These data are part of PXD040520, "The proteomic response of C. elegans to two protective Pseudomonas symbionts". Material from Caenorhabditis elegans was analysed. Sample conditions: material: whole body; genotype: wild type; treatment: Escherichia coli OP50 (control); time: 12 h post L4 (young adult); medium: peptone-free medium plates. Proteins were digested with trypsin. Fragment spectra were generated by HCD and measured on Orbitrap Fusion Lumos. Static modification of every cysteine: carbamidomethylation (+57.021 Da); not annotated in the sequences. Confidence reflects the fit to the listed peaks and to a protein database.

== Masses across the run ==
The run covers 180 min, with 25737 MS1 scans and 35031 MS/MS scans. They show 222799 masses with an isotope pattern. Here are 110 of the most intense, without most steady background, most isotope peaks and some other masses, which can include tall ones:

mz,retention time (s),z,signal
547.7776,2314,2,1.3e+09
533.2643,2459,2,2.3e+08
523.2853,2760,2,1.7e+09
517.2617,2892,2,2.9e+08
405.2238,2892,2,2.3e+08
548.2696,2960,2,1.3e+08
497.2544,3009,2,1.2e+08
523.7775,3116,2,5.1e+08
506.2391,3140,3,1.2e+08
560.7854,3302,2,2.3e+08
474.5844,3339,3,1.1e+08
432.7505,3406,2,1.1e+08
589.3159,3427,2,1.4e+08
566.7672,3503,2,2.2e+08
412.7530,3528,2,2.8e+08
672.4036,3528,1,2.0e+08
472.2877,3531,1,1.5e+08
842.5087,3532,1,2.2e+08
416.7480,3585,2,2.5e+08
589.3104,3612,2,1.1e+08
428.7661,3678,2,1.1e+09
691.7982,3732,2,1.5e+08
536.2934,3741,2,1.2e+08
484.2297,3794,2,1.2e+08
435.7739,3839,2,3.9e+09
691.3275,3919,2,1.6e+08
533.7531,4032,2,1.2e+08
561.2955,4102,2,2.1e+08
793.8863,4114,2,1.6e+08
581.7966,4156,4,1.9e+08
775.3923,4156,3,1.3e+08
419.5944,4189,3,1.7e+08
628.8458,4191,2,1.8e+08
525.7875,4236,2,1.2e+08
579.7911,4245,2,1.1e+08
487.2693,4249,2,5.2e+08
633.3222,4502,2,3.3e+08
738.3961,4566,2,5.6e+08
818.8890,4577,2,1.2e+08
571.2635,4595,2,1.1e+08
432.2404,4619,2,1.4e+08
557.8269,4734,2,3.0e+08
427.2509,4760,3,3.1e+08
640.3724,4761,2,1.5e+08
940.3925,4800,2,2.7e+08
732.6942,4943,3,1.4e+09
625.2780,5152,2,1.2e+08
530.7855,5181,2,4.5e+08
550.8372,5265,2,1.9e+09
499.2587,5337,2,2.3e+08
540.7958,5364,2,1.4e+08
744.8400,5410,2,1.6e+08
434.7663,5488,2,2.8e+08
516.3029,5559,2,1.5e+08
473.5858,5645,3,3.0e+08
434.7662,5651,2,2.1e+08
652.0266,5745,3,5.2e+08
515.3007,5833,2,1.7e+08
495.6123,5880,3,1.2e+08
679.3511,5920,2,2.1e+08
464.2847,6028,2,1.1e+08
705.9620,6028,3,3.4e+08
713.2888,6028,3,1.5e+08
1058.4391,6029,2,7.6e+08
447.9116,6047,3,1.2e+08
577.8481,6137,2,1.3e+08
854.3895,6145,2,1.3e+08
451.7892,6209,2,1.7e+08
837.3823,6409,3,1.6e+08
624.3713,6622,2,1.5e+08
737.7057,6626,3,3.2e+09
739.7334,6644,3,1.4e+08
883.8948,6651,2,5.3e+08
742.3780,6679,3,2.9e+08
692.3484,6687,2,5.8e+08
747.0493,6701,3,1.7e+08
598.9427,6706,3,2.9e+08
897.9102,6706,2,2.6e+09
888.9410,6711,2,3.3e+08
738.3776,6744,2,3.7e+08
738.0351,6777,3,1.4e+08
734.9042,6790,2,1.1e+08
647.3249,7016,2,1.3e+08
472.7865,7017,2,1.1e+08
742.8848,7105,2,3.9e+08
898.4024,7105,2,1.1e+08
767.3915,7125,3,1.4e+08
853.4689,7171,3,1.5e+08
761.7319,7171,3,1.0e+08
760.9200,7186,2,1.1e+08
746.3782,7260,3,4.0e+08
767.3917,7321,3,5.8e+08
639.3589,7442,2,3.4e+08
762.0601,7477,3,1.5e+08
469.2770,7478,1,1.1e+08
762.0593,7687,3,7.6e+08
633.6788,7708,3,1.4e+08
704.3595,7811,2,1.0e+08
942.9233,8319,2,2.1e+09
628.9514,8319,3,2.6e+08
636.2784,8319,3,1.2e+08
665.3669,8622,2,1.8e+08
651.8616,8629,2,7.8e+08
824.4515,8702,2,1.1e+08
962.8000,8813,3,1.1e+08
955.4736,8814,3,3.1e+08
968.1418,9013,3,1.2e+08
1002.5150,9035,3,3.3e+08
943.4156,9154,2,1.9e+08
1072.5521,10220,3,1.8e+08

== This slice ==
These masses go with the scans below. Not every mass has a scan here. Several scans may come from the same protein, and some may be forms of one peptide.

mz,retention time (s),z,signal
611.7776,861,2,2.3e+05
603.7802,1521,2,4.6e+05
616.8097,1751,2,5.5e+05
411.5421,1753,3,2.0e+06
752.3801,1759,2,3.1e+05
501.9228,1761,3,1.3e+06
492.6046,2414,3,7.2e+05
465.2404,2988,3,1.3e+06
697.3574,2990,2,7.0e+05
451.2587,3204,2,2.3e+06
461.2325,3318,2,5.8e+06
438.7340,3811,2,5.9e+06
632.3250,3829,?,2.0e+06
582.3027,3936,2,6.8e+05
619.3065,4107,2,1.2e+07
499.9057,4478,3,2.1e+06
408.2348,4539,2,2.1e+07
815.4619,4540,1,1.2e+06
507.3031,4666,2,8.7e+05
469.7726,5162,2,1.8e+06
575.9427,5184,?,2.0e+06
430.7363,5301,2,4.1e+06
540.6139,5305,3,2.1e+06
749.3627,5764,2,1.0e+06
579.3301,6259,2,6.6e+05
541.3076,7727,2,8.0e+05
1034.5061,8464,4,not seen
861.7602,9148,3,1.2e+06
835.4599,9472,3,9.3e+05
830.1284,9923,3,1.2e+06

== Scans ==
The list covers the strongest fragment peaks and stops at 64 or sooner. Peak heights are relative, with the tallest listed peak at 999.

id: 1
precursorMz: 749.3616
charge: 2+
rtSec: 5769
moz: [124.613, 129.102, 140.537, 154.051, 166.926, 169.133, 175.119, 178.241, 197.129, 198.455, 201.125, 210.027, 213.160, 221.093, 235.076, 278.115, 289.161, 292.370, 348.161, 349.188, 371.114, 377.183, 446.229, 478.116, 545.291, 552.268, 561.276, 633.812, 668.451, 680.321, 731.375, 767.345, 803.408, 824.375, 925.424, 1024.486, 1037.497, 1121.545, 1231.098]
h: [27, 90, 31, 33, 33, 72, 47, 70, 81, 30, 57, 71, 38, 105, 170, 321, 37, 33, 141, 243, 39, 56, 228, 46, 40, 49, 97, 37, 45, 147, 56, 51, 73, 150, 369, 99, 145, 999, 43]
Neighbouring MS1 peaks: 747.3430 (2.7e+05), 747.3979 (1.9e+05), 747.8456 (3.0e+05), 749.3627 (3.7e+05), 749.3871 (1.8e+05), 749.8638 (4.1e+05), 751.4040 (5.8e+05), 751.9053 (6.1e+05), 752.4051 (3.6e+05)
First choice: YGGVPVTGSPFTCR
Chance of being right: 0.99
From: Calponin-homology (CH) domain-containing protein (fln-2, D0VWL6)
Peak assignments:
175.119,y1
680.321,y5
824.375,y7
925.424,y8
1024.486,y9
1121.545,y10
561.276,y10^2+
221.093,b2
278.115,b3
377.183,b4
731.375,b8
552.268,y10-H2O^2+
349.188,a4
169.133,int(VP-CO)
197.129,int(VP)
201.125,int(VT)

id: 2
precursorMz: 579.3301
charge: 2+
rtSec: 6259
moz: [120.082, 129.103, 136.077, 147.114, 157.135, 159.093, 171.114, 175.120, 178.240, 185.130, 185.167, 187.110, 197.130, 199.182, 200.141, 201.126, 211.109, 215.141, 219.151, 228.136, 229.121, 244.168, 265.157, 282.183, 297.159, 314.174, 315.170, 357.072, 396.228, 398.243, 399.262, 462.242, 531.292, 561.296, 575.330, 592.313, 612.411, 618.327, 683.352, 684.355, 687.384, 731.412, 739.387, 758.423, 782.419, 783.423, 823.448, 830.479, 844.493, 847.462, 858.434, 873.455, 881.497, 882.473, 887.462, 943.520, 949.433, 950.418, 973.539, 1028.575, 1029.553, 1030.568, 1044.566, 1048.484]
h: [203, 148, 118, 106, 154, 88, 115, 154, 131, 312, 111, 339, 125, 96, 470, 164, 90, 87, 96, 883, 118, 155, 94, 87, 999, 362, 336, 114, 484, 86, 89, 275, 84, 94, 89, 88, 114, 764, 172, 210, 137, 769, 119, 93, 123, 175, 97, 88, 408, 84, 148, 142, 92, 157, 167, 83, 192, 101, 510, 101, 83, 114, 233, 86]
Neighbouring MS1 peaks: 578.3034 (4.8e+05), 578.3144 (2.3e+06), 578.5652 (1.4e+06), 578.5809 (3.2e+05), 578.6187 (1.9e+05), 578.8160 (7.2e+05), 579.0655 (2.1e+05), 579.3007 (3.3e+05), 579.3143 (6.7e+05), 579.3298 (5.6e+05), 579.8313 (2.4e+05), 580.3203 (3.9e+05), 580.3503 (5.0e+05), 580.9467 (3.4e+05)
First choice: LAELISNLER
Chance of being right: 0.99
From: Probable glycerol-3-phosphate acyltransferase, mitochondrial (acl-6, Q22949)
Peak assignments:
175.120,y1
531.292,y4
618.327,y5
731.412,y6
844.493,y7
973.539,y8
185.130,b2
314.174,b3
157.135,a2
297.159,int(ISN-H2O)
315.170,int(ISN)
Likely also present: KVIISAPSADAPMFVVGVNHEK (4+, m/z 578.06): y1 147.114, b6 612.411, y6 683.352, y7 782.419, y8 881.497

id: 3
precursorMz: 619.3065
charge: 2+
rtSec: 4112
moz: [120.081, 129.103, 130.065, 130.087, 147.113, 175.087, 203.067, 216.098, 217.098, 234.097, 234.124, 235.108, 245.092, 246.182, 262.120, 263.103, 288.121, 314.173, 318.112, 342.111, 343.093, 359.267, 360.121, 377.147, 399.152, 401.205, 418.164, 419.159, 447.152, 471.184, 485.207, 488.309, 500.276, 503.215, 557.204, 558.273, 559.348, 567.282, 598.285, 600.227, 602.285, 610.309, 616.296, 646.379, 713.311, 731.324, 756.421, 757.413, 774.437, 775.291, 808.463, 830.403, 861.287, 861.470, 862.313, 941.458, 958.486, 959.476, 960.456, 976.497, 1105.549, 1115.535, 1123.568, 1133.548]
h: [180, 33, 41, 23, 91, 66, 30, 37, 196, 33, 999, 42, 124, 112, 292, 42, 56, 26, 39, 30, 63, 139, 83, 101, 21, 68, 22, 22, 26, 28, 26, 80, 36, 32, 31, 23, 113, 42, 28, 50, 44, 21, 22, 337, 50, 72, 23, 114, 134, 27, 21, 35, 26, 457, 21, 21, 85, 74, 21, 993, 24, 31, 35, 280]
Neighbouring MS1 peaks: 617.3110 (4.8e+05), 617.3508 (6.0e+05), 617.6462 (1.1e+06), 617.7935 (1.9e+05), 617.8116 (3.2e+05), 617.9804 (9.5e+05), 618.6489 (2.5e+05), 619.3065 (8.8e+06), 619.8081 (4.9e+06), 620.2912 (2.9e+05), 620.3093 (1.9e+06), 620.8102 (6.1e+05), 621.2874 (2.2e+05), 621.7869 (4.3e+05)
First choice: NFDSQSAELVK
Chance of being right: 0.99
From: DUF148 domain-containing protein (CELE_Y47G6A.15, Q65XX4)
Peak assignments:
147.113,y1
246.182,y2
359.267,y3
488.309,y4
559.348,y5
646.379,y6
774.437,y7
861.470,y8
976.497,y9
1123.568,y10
262.120,b2
377.147,b3
129.103,y1-H2O
130.087,y1-NH3
756.421,y7-H2O
757.413,y7-NH3
958.486,y9-H2O
959.476,y9-NH3
1105.549,y10-H2O
245.092,b2-NH3
360.121,b3-NH3
447.152,b4-NH3
234.124,a2
610.309,precursor-H2O^2+
203.067,int(DS)
216.098,int(SQ)
235.108,int(FD-CO)
263.103,int(FD)
288.121,int(SAE)
314.173,int(AEL)
401.205,int(SAEL)
120.081,immonium F

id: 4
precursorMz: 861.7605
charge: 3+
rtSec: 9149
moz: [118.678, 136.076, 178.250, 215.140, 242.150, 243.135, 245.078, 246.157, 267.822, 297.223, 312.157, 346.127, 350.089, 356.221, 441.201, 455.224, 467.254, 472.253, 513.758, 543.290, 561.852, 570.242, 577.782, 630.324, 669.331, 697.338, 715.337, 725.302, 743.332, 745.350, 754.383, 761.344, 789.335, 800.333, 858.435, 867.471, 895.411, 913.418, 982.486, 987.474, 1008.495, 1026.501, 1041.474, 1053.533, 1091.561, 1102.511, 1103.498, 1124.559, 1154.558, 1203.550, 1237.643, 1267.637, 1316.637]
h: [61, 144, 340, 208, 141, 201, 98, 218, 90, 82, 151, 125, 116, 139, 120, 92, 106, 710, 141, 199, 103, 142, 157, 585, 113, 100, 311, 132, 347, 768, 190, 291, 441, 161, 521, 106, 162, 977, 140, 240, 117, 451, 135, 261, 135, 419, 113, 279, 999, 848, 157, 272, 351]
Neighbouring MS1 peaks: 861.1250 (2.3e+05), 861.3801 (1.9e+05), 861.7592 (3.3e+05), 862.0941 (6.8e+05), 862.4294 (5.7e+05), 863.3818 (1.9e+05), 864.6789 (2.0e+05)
First choice: IPVDEETEIQILTDEIDSAPEAR
Chance of being right: 0.99
From: Calponin-homology (CH) domain-containing protein (fln-2, D0VWL6)
Peak assignments:
246.157,y2
472.253,y4
543.290,y5
630.324,y6
745.350,y7
858.435,y8
987.474,y9
1102.511,y10
1203.550,y11
1316.637,y12
913.418,b8
1026.501,b9
1154.558,b10
1267.637,b11
455.224,y4-NH3
895.411,b8-H2O
1008.495,b9-H2O
215.140,int(LT)
242.150,int(IQ)
243.135,int(EI)
245.078,int(DE)
312.157,int(PVD)
346.127,int(TDE)
441.201,int(PVDE)
570.242,int(PVDEE)

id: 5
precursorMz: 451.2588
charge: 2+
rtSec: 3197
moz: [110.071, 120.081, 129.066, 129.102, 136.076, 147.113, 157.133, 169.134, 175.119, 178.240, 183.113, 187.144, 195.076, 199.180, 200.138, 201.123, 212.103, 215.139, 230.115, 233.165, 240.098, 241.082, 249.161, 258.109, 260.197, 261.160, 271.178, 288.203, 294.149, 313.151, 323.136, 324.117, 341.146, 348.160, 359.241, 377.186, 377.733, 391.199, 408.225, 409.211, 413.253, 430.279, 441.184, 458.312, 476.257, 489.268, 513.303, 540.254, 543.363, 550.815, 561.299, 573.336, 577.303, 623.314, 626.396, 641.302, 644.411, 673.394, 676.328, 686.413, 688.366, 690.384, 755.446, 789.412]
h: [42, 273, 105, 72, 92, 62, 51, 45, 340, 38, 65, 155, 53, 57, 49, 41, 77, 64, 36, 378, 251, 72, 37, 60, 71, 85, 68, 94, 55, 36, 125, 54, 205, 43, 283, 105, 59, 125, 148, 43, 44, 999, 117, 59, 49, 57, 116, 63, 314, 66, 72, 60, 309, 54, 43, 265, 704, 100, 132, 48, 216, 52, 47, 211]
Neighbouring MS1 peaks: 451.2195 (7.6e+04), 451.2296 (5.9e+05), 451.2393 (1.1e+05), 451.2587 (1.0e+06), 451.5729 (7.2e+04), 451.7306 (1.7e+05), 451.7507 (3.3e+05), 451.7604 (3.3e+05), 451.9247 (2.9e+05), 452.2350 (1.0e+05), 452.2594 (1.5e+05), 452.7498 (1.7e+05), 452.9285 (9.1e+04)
First choice: EQTIAALR
Chance of being right: 0.98
From: UV excision repair protein RAD23 (rad-23, Q23451)
Peak assignments:
175.119,y1
288.203,y2
359.241,y3
430.279,y4
543.363,y5
644.411,y6
258.109,b2
271.178,y2-NH3
413.253,y4-NH3
626.396,y6-H2O
755.446,y7-NH3
377.733,y7-H2O^2+
240.098,b2-H2O
241.082,b2-NH3
341.146,b3-H2O
230.115,a2
187.144,int(TI-CO)
215.139,int(TI)

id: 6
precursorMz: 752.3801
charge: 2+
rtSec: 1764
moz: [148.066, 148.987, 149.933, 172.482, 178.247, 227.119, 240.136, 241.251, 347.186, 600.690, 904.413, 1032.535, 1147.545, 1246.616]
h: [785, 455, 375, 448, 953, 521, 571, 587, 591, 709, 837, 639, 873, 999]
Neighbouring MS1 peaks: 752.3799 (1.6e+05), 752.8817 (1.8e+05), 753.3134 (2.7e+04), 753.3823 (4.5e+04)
First choice: KEVDKADELEAEK
Chance of being right: 0.90
From: DUF148 domain-containing protein (CELE_Y47G6A.15, Q65XX4)
Peak assignments:
347.186,y3
904.413,y8
1032.535,y9
1147.545,y10
1246.616,y11
240.136,b2-H2O

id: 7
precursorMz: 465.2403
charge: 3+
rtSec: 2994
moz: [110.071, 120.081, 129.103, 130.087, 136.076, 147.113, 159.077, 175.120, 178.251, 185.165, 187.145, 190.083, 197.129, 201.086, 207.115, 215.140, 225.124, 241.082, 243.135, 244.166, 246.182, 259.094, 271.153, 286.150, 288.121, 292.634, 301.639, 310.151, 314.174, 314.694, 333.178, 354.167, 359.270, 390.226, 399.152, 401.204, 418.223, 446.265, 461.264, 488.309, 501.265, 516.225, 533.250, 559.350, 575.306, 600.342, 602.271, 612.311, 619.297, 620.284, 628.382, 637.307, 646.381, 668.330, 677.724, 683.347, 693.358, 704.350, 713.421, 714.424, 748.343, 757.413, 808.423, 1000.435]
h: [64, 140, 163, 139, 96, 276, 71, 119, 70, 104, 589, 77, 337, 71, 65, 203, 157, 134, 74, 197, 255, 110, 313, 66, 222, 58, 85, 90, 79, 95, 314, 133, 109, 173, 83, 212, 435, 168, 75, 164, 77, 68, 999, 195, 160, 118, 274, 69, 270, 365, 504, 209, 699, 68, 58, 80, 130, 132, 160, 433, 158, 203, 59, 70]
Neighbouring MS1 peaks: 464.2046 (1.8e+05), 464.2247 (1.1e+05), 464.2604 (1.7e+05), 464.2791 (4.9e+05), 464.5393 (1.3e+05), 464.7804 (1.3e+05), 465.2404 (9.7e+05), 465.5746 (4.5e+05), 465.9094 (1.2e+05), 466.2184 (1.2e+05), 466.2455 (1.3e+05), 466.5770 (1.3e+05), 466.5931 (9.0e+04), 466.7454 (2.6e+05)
Compared with scan 3, this peptide measures about 156.10 Da heavier. Recurring here: that scan's y1, y2, y3, y4, y5 and y6. Moved by the same mass: scan 3's b2 to 418.223 (b3 here), b3 to 533.250 (b4 here).
First choice: RNFDSQSAELVK
Chance of being right: 0.99
From: DUF148 domain-containing protein (CELE_Y47G6A.15, Q65XX4)
Peak assignments:
147.113,y1
246.182,y2
359.270,y3
488.309,y4
559.350,y5
646.381,y6
271.153,b2
418.223,b3
533.250,b4
620.284,b5
748.343,b6
129.103,y1-H2O
130.087,y1-NH3
757.413,y7-NH3
516.225,b4-NH3
602.271,b5-H2O
301.639,b5-H2O^2+
390.226,a3
159.077,int(SA)
201.086,int(AE)
215.140,int(EL-CO)
225.124,int(EL-H2O)
243.135,int(EL)
288.121,int(SAE)
314.174,int(AEL)
401.204,int(SAEL)
120.081,immonium F

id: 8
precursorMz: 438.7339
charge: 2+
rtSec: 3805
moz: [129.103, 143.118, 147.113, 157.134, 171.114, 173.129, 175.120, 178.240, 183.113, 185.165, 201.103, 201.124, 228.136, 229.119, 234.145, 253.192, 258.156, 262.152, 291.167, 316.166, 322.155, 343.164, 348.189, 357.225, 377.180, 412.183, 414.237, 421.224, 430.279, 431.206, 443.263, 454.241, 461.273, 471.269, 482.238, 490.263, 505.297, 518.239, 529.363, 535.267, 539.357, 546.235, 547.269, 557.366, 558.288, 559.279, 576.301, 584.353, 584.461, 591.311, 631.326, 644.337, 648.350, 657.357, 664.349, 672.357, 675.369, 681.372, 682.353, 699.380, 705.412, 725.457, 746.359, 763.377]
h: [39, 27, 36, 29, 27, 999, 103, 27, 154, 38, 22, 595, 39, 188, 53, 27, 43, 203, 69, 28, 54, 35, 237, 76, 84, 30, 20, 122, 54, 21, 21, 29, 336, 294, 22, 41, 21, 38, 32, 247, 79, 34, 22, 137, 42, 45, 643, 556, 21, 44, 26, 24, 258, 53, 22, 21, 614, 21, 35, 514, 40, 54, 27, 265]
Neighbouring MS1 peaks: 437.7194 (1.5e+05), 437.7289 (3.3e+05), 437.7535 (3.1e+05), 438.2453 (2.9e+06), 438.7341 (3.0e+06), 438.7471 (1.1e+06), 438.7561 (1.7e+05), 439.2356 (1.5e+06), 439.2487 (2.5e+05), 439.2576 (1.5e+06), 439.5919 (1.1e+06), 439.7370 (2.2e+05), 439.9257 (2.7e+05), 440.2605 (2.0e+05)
First choice: LDLNVM[+15.9949]R
Chance of being right: 0.99
From: DUF148 domain-containing protein (CELE_Y47G6A.15, Q65XX4)
Peak assignments:
175.120,y1
322.155,y2
421.224,y3
535.267,y4
648.350,y5
763.377,y6
229.119,b2
258.156,y2-CH4SO
357.225,y3-CH4SO
471.269,y4-CH4SO
518.239,y4-NH3
584.353,y5-CH4SO
631.326,y5-NH3
316.166,y5-NH3^2+
699.380,y6-CH4SO
746.359,y6-NH3
201.124,a2
343.164,int(DLN)

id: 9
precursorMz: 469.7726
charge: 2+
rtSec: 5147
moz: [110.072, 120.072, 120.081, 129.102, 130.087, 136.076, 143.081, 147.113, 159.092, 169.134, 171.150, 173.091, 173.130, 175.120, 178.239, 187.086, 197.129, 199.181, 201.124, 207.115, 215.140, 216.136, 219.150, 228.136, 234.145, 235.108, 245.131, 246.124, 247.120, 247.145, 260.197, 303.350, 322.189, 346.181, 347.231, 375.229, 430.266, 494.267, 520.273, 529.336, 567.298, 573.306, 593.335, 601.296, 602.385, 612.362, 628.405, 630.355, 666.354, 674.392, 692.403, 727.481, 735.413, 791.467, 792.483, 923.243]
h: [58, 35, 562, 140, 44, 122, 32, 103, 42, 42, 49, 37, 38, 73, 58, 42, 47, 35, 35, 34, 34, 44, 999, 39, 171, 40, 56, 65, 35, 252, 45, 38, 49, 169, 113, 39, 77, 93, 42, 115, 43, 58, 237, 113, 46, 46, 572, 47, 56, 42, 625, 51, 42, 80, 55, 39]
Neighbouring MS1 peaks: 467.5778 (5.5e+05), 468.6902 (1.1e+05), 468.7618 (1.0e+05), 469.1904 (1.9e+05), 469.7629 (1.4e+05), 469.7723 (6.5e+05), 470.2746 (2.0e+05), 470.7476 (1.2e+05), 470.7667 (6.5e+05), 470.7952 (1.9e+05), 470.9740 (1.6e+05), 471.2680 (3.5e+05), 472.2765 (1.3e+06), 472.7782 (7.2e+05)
First choice: FVVVM[+15.9949]LSK
Chance of being right: 0.99
From: UV excision repair protein RAD23 (rad-23, Q23451)
Peak assignments:
147.113,y1
234.145,y2
347.231,y3
494.267,y4
593.335,y5
692.403,y6
791.467,y7
247.145,b2
129.102,y1-H2O
130.087,y1-NH3
216.136,y2-H2O
430.266,y4-CH4SO
529.336,y5-CH4SO
628.405,y6-CH4SO
674.392,y6-H2O
219.150,a2
173.130,int(LS-CO)
201.124,int(LS)
346.181,int(VVM[+15.9949])
120.081,immonium F

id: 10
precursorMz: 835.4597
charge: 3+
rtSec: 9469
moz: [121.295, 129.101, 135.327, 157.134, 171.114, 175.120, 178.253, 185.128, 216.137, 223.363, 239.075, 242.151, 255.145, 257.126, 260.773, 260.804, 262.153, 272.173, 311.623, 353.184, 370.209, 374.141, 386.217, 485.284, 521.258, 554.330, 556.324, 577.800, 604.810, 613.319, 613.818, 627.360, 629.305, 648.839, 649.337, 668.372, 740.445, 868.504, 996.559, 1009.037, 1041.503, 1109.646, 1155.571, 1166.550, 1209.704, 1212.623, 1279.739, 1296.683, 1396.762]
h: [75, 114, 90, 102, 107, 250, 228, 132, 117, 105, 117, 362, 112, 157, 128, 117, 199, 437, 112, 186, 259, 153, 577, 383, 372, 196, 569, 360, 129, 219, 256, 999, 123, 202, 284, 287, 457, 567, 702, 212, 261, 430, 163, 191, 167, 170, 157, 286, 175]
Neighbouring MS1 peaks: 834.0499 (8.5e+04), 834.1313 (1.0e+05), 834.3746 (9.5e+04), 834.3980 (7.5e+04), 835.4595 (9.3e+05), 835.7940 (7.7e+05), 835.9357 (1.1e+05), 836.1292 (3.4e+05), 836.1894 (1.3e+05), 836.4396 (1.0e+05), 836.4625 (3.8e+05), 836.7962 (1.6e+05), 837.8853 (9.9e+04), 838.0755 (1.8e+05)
First choice: ALIQQNPEM[+15.9949]LAAVLQQLAAVNPR
Chance of being right: 0.99
From: UV excision repair protein RAD23 (rad-23, Q23451)
Peak assignments:
175.120,y1
272.173,y2
386.217,y3
485.284,y4
556.324,y5
627.360,y6
740.445,y7
868.504,y8
996.559,y9
1109.646,y10
1279.739,y12
185.128,b2
554.330,b5
668.372,b6
1041.503,b9
1296.683,b12
255.145,y2-NH3
157.134,a2
171.114,int(AV)
242.151,int(IQ)
257.126,int(QQ)
370.209,int(IQQ)
374.141,int(PEM[+15.9949])

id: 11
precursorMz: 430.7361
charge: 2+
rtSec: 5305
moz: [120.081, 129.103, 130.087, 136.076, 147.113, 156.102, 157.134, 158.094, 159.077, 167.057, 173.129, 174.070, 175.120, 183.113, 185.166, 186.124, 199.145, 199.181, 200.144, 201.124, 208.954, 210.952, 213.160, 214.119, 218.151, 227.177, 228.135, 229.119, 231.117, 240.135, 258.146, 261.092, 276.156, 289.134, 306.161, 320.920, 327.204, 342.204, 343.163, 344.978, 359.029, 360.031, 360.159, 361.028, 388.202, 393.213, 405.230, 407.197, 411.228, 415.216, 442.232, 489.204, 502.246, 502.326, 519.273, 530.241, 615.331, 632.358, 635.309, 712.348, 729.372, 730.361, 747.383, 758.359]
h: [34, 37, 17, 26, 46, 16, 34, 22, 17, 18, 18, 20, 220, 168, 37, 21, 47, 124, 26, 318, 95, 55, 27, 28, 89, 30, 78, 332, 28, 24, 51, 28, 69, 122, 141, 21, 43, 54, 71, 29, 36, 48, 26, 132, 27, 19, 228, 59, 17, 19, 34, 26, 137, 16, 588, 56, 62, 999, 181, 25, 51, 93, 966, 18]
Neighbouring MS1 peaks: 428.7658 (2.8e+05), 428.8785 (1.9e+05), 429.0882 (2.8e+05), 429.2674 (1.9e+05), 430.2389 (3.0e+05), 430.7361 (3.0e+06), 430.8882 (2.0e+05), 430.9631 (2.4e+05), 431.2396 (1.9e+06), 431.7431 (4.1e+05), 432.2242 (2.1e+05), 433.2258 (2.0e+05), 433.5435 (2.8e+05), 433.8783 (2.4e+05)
Compared with scan 8, this peptide measures about 16.00 Da lighter. Shared peaks include scan 8's b2 and y1. Shifted by that mass: scan 8's y2 to 306.161, y3 to 405.230, y4 to 519.273, y5 to 632.358, y6 to 747.383.
First choice: LDLNVMR
Chance of being right: 0.99
From: DUF148 domain-containing protein (CELE_Y47G6A.15, Q65XX4)
Peak assignments:
175.120,y1
306.161,y2
405.230,y3
519.273,y4
632.358,y5
747.383,y6
229.119,b2
342.204,b3
158.094,y1-NH3
289.134,y2-NH3
388.202,y3-NH3
502.246,y4-NH3
615.331,y5-NH3
729.372,y6-H2O
730.361,y6-NH3
201.124,a2
186.124,int(NV-CO)
214.119,int(NV)
228.135,int(LN)
231.117,int(VM)
327.204,int(LNV)
343.163,int(DLN)
442.232,int(DLNV)

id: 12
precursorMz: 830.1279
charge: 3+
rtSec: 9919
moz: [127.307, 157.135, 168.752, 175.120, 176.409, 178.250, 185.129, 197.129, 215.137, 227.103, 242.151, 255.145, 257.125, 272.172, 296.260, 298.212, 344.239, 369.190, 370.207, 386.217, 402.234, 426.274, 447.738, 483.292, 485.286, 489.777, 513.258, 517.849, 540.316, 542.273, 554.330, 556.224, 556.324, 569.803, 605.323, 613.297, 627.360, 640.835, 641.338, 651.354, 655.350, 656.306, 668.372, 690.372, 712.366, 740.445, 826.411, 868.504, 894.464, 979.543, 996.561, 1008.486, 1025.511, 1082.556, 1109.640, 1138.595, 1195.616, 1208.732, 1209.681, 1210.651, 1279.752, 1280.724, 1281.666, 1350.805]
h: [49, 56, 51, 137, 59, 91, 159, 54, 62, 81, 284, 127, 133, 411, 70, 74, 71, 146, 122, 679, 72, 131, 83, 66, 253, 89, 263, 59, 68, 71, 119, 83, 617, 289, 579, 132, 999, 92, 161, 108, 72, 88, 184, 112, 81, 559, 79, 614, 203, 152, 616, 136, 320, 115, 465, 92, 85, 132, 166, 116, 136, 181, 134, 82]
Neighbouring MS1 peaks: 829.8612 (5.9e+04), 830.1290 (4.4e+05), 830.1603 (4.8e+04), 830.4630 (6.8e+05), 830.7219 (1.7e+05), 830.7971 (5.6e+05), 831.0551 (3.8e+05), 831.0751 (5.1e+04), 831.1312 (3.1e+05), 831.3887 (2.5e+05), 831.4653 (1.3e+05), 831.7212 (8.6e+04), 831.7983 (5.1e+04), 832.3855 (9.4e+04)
Against scan 10, this peptide measures about 16.00 Da lighter. The peaks in common include that scan's y4, y5, y6, y7, y8, y9, y10 and y12. Shifted by that mass: that scan's b9 to 1025.511.
First choice: ALIQQNPEMLAAVLQQLAAVNPR
Chance of being right: 0.99
From: UV excision repair protein RAD23 (rad-23, Q23451)
Peak assignments:
175.120,y1
272.172,y2
386.217,y3
485.286,y4
556.324,y5
627.360,y6
740.445,y7
868.504,y8
996.561,y9
1109.640,y10
1208.732,y11
1279.752,y12
1350.805,y13
185.129,b2
298.212,b3
426.274,b4
554.330,b5
668.372,b6
894.464,b8
1025.511,b9
1138.595,b10
255.145,y2-NH3
369.190,y3-NH3
979.543,y9-NH3
651.354,b6-NH3
1008.486,b9-NH3
157.135,a2
227.103,int(PE)
242.151,int(IQ)
257.125,int(QQ)
483.292,int(LIQQ)

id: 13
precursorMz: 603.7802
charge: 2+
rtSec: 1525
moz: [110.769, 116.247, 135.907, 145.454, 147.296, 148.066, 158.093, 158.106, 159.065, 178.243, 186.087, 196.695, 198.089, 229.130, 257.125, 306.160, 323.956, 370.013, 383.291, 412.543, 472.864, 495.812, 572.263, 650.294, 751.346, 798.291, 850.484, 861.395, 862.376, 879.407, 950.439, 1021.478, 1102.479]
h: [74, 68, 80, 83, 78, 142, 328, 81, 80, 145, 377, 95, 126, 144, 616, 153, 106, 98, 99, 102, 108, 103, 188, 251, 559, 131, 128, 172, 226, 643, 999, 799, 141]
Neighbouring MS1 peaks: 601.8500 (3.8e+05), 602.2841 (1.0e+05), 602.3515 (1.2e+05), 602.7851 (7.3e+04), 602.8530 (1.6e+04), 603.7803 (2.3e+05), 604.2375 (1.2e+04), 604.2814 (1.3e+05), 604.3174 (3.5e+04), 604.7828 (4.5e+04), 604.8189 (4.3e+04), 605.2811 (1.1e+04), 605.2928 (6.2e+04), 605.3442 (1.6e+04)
First choice: NAAAQTTNEMR
Chance of being right: 0.99
From: DUF148 domain-containing protein (CELE_Y47G6A.15, Q65XX4)
Peak assignments:
306.160,y2
650.294,y5
751.346,y6
879.407,y7
950.439,y8
1021.478,y9
186.087,b2
257.125,b3
861.395,y7-H2O
862.376,y7-NH3
158.093,a2
229.130,a3

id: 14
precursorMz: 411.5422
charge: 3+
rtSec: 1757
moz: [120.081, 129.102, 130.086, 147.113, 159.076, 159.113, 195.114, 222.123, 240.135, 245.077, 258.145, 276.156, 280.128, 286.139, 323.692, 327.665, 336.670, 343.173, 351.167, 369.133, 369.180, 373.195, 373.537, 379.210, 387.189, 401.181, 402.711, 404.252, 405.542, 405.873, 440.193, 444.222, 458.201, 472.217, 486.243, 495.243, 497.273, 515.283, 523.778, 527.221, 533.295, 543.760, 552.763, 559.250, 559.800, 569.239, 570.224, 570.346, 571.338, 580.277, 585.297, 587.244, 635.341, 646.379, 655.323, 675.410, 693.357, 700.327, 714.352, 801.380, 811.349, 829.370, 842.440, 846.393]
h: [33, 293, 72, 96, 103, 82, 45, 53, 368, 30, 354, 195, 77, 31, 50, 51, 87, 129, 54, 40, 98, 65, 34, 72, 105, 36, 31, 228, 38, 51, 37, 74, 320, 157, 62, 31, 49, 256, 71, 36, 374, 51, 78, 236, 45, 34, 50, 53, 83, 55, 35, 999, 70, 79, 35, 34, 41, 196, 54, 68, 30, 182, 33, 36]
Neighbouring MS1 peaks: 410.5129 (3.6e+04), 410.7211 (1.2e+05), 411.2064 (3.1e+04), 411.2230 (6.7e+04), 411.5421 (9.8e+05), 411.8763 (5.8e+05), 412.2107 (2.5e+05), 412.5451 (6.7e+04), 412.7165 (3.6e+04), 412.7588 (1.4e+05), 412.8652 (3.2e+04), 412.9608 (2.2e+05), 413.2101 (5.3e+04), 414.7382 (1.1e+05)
First choice: DARDELEKEK
Chance of being right: 0.99
From: DUF148 domain-containing protein (CELE_Y47G6A.15, Q65XX4)
Peak assignments:
147.113,y1
276.156,y2
404.252,y3
533.295,y4
646.379,y5
323.692,y5^2+
523.778,y8^2+
343.173,b3
458.201,b4
587.244,b5
700.327,b6
829.370,b7
543.760,b9^2+
129.102,y1-H2O
130.086,y1-NH3
258.145,y2-H2O
515.283,y4-H2O
379.210,y6-H2O^2+
440.193,b4-H2O
569.239,b5-H2O
159.076,a2
559.250,a5
801.380,a7
405.542,precursor-H2O^3+
245.077,int(DE)
369.180,int(EKE-H2O)
387.189,int(EKE)
401.181,int(RDE)
472.217,int(ARDE)
405.873,precursor-H2O^3+ 13C

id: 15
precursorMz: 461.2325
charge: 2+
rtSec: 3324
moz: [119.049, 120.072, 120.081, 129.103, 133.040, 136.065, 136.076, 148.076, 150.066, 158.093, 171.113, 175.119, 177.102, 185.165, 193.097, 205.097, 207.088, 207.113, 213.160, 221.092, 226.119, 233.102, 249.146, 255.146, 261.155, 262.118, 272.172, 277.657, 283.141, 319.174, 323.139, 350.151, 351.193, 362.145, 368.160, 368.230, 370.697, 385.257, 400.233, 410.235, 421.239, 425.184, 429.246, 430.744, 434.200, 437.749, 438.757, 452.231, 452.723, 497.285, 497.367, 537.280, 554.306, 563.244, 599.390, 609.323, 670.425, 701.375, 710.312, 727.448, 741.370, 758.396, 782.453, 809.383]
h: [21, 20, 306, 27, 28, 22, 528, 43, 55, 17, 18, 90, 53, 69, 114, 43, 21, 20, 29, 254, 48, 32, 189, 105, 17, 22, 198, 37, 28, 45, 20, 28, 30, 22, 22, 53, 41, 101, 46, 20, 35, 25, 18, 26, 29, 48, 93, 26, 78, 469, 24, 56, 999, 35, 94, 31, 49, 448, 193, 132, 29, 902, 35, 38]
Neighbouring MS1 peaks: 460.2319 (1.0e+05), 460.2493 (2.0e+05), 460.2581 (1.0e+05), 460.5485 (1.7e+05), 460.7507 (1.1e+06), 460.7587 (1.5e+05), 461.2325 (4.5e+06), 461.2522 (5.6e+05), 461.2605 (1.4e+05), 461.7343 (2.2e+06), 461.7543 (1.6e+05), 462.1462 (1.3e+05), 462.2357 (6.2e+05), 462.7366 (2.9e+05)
First choice: YGFGPQPR
Chance of being right: 0.99
From: Neuropeptide-like peptide 36 (C24A3.2, Q18124)
Peak assignments:
175.119,y1
272.172,y2
400.233,y3
497.285,y4
249.146,y4^2+
554.306,y5
277.657,y5^2+
701.375,y6
351.193,y6^2+
758.396,y7
221.092,b2
368.160,b3
425.184,b4
158.093,y1-NH3
255.146,y2-NH3
537.280,y5-NH3
741.370,y7-NH3
350.151,b3-H2O
193.097,a2
452.231,precursor-H2O^2+
452.723,precursor-NH3^2+
177.102,int(GF-CO)
205.097,int(GF)
226.119,int(PQ)
262.118,int(GFG)
283.141,int(GPQ)
120.081,immonium F
136.076,immonium Y
Likely also present: IVFEDGSR (2+, m/z 461.73): b2 213.160, y3 319.174, y4 434.200, y5 563.244, y6 710.312, y7 809.383

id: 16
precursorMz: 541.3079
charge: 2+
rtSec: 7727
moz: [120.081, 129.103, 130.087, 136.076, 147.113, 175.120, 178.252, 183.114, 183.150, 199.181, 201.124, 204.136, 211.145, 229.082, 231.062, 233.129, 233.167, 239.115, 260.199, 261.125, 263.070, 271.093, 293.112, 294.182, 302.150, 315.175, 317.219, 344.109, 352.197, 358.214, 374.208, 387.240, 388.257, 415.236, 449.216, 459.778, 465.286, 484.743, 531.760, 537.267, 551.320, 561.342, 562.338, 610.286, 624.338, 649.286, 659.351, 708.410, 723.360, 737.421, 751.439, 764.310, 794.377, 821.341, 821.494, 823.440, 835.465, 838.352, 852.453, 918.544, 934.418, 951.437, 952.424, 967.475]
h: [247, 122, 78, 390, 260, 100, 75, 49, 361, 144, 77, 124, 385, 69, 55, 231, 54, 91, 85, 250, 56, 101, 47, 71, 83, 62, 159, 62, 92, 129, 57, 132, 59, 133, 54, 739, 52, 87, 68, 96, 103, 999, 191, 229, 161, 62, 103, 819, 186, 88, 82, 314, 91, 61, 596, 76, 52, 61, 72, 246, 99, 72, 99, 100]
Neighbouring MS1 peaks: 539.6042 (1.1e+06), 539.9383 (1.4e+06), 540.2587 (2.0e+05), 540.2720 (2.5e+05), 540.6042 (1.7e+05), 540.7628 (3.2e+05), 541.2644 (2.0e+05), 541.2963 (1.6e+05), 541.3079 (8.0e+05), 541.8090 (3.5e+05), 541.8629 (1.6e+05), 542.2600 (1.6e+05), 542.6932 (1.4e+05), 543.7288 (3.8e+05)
First choice: YPLFPGFIK
Chance of being right: 0.99
From: Lon protease homolog, mitochondrial (lonp-1, O44952)
Peak assignments:
147.113,y1
260.199,y2
561.342,y5
708.410,y6
821.494,y7
918.544,y8
459.778,y8^2+
261.125,b2
374.208,b3
129.103,y1-H2O
130.087,y1-NH3
233.129,a2
183.150,int(PL-CO)
211.145,int(PL)
302.150,int(FPG)
358.214,int(PLF)
415.236,int(LFPG)
449.216,int(FPGF)
120.081,immonium F
136.076,immonium Y

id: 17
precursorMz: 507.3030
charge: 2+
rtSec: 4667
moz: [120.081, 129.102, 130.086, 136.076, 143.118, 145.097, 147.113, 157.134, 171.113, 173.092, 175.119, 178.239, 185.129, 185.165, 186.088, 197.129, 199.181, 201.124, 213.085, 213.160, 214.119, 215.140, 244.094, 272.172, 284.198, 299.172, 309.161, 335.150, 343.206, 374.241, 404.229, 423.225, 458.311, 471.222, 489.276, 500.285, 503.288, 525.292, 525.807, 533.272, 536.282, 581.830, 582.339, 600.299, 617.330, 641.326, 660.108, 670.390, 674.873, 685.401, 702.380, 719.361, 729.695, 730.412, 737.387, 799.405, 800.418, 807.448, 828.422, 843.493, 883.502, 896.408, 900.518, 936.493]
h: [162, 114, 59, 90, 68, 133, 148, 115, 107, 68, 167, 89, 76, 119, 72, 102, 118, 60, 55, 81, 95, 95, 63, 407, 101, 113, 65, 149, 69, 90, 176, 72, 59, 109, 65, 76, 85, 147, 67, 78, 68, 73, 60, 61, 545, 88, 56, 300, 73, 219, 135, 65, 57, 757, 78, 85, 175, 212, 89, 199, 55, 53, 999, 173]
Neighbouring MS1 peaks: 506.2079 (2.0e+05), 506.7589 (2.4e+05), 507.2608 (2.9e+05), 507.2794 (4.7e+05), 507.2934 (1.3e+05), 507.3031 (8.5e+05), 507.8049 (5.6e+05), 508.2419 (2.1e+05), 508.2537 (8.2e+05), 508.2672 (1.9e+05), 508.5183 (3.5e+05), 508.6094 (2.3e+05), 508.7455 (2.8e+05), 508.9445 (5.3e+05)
First choice: IGIINENIK
Chance of being right: 0.99
From: Calponin-homology (CH) domain-containing protein (fln-2, D0VWL6)
Peak assignments:
147.113,y1
374.241,y3
503.288,y4
617.330,y5
730.412,y6
843.493,y7
900.518,y8
171.113,b2
284.198,b3
129.102,y1-H2O
130.086,y1-NH3
600.299,y5-NH3
883.502,y8-NH3
737.387,b7-NH3
143.118,a2
471.222,int(INEN)

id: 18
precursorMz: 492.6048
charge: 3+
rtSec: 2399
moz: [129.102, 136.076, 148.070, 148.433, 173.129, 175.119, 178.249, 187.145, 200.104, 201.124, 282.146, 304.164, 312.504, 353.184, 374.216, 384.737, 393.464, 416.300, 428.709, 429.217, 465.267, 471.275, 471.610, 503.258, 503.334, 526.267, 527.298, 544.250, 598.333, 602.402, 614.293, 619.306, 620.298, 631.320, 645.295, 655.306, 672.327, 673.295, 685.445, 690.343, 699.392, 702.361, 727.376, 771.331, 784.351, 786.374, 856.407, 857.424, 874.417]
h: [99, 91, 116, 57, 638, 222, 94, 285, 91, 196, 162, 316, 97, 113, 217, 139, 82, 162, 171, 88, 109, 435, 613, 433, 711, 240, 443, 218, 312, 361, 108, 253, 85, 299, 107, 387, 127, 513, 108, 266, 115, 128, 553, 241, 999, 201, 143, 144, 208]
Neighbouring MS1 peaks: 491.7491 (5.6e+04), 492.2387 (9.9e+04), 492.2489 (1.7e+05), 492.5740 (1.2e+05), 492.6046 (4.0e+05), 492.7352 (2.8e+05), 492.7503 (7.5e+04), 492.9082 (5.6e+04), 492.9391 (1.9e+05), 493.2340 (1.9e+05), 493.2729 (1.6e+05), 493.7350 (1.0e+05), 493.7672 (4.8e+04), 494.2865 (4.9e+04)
First choice: RQLEAEM[+15.9949]VSLKR
Chance of being right: 0.99
From: DUF148 domain-containing protein (CELE_Y47G6A.15, Q65XX4)
Peak assignments:
175.119,y1
416.300,y3
503.334,y4
602.402,y5
527.298,b4
598.333,b5
727.376,b6
874.417,b7
856.407,b7-H2O
428.709,b7-H2O^2+
471.275,precursor-CH4SO^3+
471.610,precursor-CH4SO^3+ 13C

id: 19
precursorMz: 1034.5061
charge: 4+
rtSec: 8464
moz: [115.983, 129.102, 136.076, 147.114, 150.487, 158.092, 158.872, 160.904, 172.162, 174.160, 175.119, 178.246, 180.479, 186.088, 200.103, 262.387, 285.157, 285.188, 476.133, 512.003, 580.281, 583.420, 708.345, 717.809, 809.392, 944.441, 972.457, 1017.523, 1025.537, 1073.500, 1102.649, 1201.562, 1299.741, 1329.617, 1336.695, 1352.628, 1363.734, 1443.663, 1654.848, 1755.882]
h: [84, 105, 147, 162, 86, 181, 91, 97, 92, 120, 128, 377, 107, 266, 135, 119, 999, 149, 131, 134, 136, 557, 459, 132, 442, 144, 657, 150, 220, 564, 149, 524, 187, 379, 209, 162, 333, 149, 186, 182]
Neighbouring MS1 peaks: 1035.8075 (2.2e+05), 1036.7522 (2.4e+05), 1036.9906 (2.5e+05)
First choice: NAVLGASTSTQLASIMNSLHNLQGGGPNAQQTYTGAQYNR picked at isotope +1
Chance of being right: 0.75
From: DUF148 domain-containing protein (CELE_Y47G6A.15, Q65XX4), if the peptide is right
Peak assignments:
175.119,y1
580.281,y4
708.345,y6
809.392,y7
972.457,y8
1073.500,y9
1201.562,y10
1329.617,y11
186.088,b2
285.157,b3
158.092,a2
200.103,int(AQ)
136.076,immonium Y

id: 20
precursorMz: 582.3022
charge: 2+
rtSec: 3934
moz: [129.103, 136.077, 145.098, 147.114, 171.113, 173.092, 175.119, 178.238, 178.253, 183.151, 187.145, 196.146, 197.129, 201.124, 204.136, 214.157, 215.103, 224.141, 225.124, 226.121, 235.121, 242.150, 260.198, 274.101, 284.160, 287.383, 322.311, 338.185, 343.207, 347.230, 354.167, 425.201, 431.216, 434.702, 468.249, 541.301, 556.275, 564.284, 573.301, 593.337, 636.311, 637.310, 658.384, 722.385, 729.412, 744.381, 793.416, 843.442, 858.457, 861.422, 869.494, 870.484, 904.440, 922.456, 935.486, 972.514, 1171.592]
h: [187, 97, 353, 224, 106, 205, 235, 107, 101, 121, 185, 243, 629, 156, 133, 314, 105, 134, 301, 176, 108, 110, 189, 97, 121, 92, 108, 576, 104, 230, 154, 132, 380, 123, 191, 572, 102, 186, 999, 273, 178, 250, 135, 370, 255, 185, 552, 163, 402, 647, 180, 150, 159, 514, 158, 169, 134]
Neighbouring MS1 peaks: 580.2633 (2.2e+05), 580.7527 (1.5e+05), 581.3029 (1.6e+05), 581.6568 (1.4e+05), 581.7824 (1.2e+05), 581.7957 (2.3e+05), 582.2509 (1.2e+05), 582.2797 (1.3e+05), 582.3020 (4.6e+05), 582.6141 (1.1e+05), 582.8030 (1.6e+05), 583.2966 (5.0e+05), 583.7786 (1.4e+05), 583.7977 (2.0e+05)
First choice: QLEAEM[+15.9949]VSLK
Chance of being right: 0.99
From: DUF148 domain-containing protein (CELE_Y47G6A.15, Q65XX4)
Peak assignments:
147.114,y1
260.198,y2
347.230,y3
593.337,y5
722.385,y6
793.416,y7
922.456,y8
242.150,b2
129.103,y1-H2O
658.384,y6-CH4SO
729.412,y7-CH4SO
858.457,y8-CH4SO
904.440,y8-H2O
224.141,b2-H2O
225.124,b2-NH3
354.167,b3-NH3
425.201,b4-NH3
214.157,a2
573.301,precursor-H2O^2+

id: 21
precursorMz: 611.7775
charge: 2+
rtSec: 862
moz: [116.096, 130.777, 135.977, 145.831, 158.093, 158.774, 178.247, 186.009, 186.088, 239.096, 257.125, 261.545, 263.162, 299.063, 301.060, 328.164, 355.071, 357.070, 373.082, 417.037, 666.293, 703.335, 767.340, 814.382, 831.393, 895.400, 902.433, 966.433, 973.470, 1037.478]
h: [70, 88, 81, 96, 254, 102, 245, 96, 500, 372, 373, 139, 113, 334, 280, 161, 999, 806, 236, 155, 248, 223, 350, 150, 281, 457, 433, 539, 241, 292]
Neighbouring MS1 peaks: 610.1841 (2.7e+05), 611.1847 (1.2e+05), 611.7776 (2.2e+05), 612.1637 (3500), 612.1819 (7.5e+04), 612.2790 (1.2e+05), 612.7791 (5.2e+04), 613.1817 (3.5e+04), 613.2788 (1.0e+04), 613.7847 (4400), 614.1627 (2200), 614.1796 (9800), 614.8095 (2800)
Relative to scan 13, the neutral mass is about 15.99 Da heavier. Recurring here: that scan's b2 and b3. Moved by the same mass: scan 13's y5 to 666.293, y6 to 767.340, y7 to 895.400, y8 to 966.433, y9 to 1037.478.
First choice: NAAAQTTNEM[+15.9949]R
Chance of being right: 0.99
From: DUF148 domain-containing protein (CELE_Y47G6A.15, Q65XX4)
Peak assignments:
666.293,y5
767.340,y6
895.400,y7
966.433,y8
1037.478,y9
186.088,b2
257.125,b3
328.164,b4
902.433,y8-CH4SO
973.470,y9-CH4SO
158.093,a2

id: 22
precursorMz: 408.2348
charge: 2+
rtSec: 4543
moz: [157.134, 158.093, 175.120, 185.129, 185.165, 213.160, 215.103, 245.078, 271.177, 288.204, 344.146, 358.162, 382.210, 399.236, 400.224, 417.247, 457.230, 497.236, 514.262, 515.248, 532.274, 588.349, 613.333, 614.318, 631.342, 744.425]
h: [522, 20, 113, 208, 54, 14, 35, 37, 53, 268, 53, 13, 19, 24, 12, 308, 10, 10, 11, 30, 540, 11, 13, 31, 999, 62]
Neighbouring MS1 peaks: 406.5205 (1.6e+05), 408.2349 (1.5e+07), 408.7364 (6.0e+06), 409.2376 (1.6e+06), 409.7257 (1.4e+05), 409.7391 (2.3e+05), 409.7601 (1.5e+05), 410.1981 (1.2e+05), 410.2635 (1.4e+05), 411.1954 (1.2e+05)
First choice: ALVDELR
Chance of being right: 0.99
From: DUF148 domain-containing protein (CELE_Y47G6A.15, Q65XX4)
Peak assignments:
175.120,y1
288.204,y2
417.247,y3
532.274,y4
631.342,y5
744.425,y6
185.129,b2
158.093,y1-NH3
271.177,y2-NH3
399.236,y3-H2O
400.224,y3-NH3
514.262,y4-H2O
515.248,y4-NH3
613.333,y5-H2O
614.318,y5-NH3
157.134,a2
185.165,int(LV-CO)
213.160,int(LV)
215.103,int(VD)
245.078,int(DE)
344.146,int(VDE)
358.162,int(DEL)
457.230,int(LVDE)

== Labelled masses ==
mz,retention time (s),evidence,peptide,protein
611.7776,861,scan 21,NAAAQTTNEM[+15.9949]R,DUF148 domain-containing protein (Q65XX4)
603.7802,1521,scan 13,NAAAQTTNEMR,DUF148 domain-containing protein (Q65XX4)
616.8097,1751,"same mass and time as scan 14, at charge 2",DARDELEKEK,DUF148 domain-containing protein (Q65XX4)
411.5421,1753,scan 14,DARDELEKEK,DUF148 domain-containing protein (Q65XX4)
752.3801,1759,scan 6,KEVDKADELEAEK,DUF148 domain-containing protein (Q65XX4)
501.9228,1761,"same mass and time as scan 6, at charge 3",KEVDKADELEAEK,DUF148 domain-containing protein (Q65XX4)
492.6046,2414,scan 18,RQLEAEM[+15.9949]VSLKR,DUF148 domain-containing protein (Q65XX4)
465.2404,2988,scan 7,RNFDSQSAELVK,DUF148 domain-containing protein (Q65XX4)
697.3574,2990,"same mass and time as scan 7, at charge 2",RNFDSQSAELVK,DUF148 domain-containing protein (Q65XX4)
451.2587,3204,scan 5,EQTIAALR,rad-23
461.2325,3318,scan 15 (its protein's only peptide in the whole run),YGFGPQPR,C24A3.2 (rests on one peptide)
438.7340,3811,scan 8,LDLNVM[+15.9949]R,DUF148 domain-containing protein (Q65XX4)
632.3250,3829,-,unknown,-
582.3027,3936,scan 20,QLEAEM[+15.9949]VSLK,DUF148 domain-containing protein (Q65XX4)
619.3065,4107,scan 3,NFDSQSAELVK,DUF148 domain-containing protein (Q65XX4)
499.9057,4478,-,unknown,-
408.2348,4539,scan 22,ALVDELR,DUF148 domain-containing protein (Q65XX4)
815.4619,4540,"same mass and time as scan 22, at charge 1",ALVDELR,DUF148 domain-containing protein (Q65XX4)
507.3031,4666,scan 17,IGIINENIK,fln-2
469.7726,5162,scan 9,FVVVM[+15.9949]LSK,rad-23
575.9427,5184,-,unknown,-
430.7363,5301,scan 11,LDLNVMR,DUF148 domain-containing protein (Q65XX4)
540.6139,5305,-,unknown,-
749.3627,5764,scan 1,YGGVPVTGSPFTCR,fln-2
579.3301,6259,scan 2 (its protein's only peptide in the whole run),LAELISNLER,acl-6 (rests on one peptide)
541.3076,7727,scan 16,YPLFPGFIK,lonp-1
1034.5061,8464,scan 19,NAVLGASTSTQLASIMNSLHNLQGGGPNAQQTYTGAQYNR picked at isotope +1 (uncertain),"DUF148 domain-containing protein (Q65XX4), if the peptide is right"
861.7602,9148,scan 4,IPVDEETEIQILTDEIDSAPEAR,fln-2
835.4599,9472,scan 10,ALIQQNPEM[+15.9949]LAAVLQQLAAVNPR,rad-23
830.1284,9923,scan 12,ALIQQNPEMLAAVLQQLAAVNPR,rad-23

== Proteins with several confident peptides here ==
- Scans 1, 4 and 17: 3 peptides of Calponin-homology (CH) domain-containing protein (fln-2, D0VWL6). These scans cover residues 2150-2163, 2267-2289 and 3363-3371 of its 3611 residues.
- Scans 3, 6, 7, 8, 11, 13, 14, 18, 20, 21 and 22: 9 peptides of DUF148 domain-containing protein (CELE_Y47G6A.15, Q65XX4). These scans cover residues 69-104, 112-118, 153-162 and 170-187 of its 278 residues. Scan 19 may belong here too.
- Scans 5, 9, 10 and 12: 3 peptides of UV excision repair protein RAD23 (rad-23, Q23451). These scans cover residues 70-77, 144-151 and 210-232 of its 323 residues.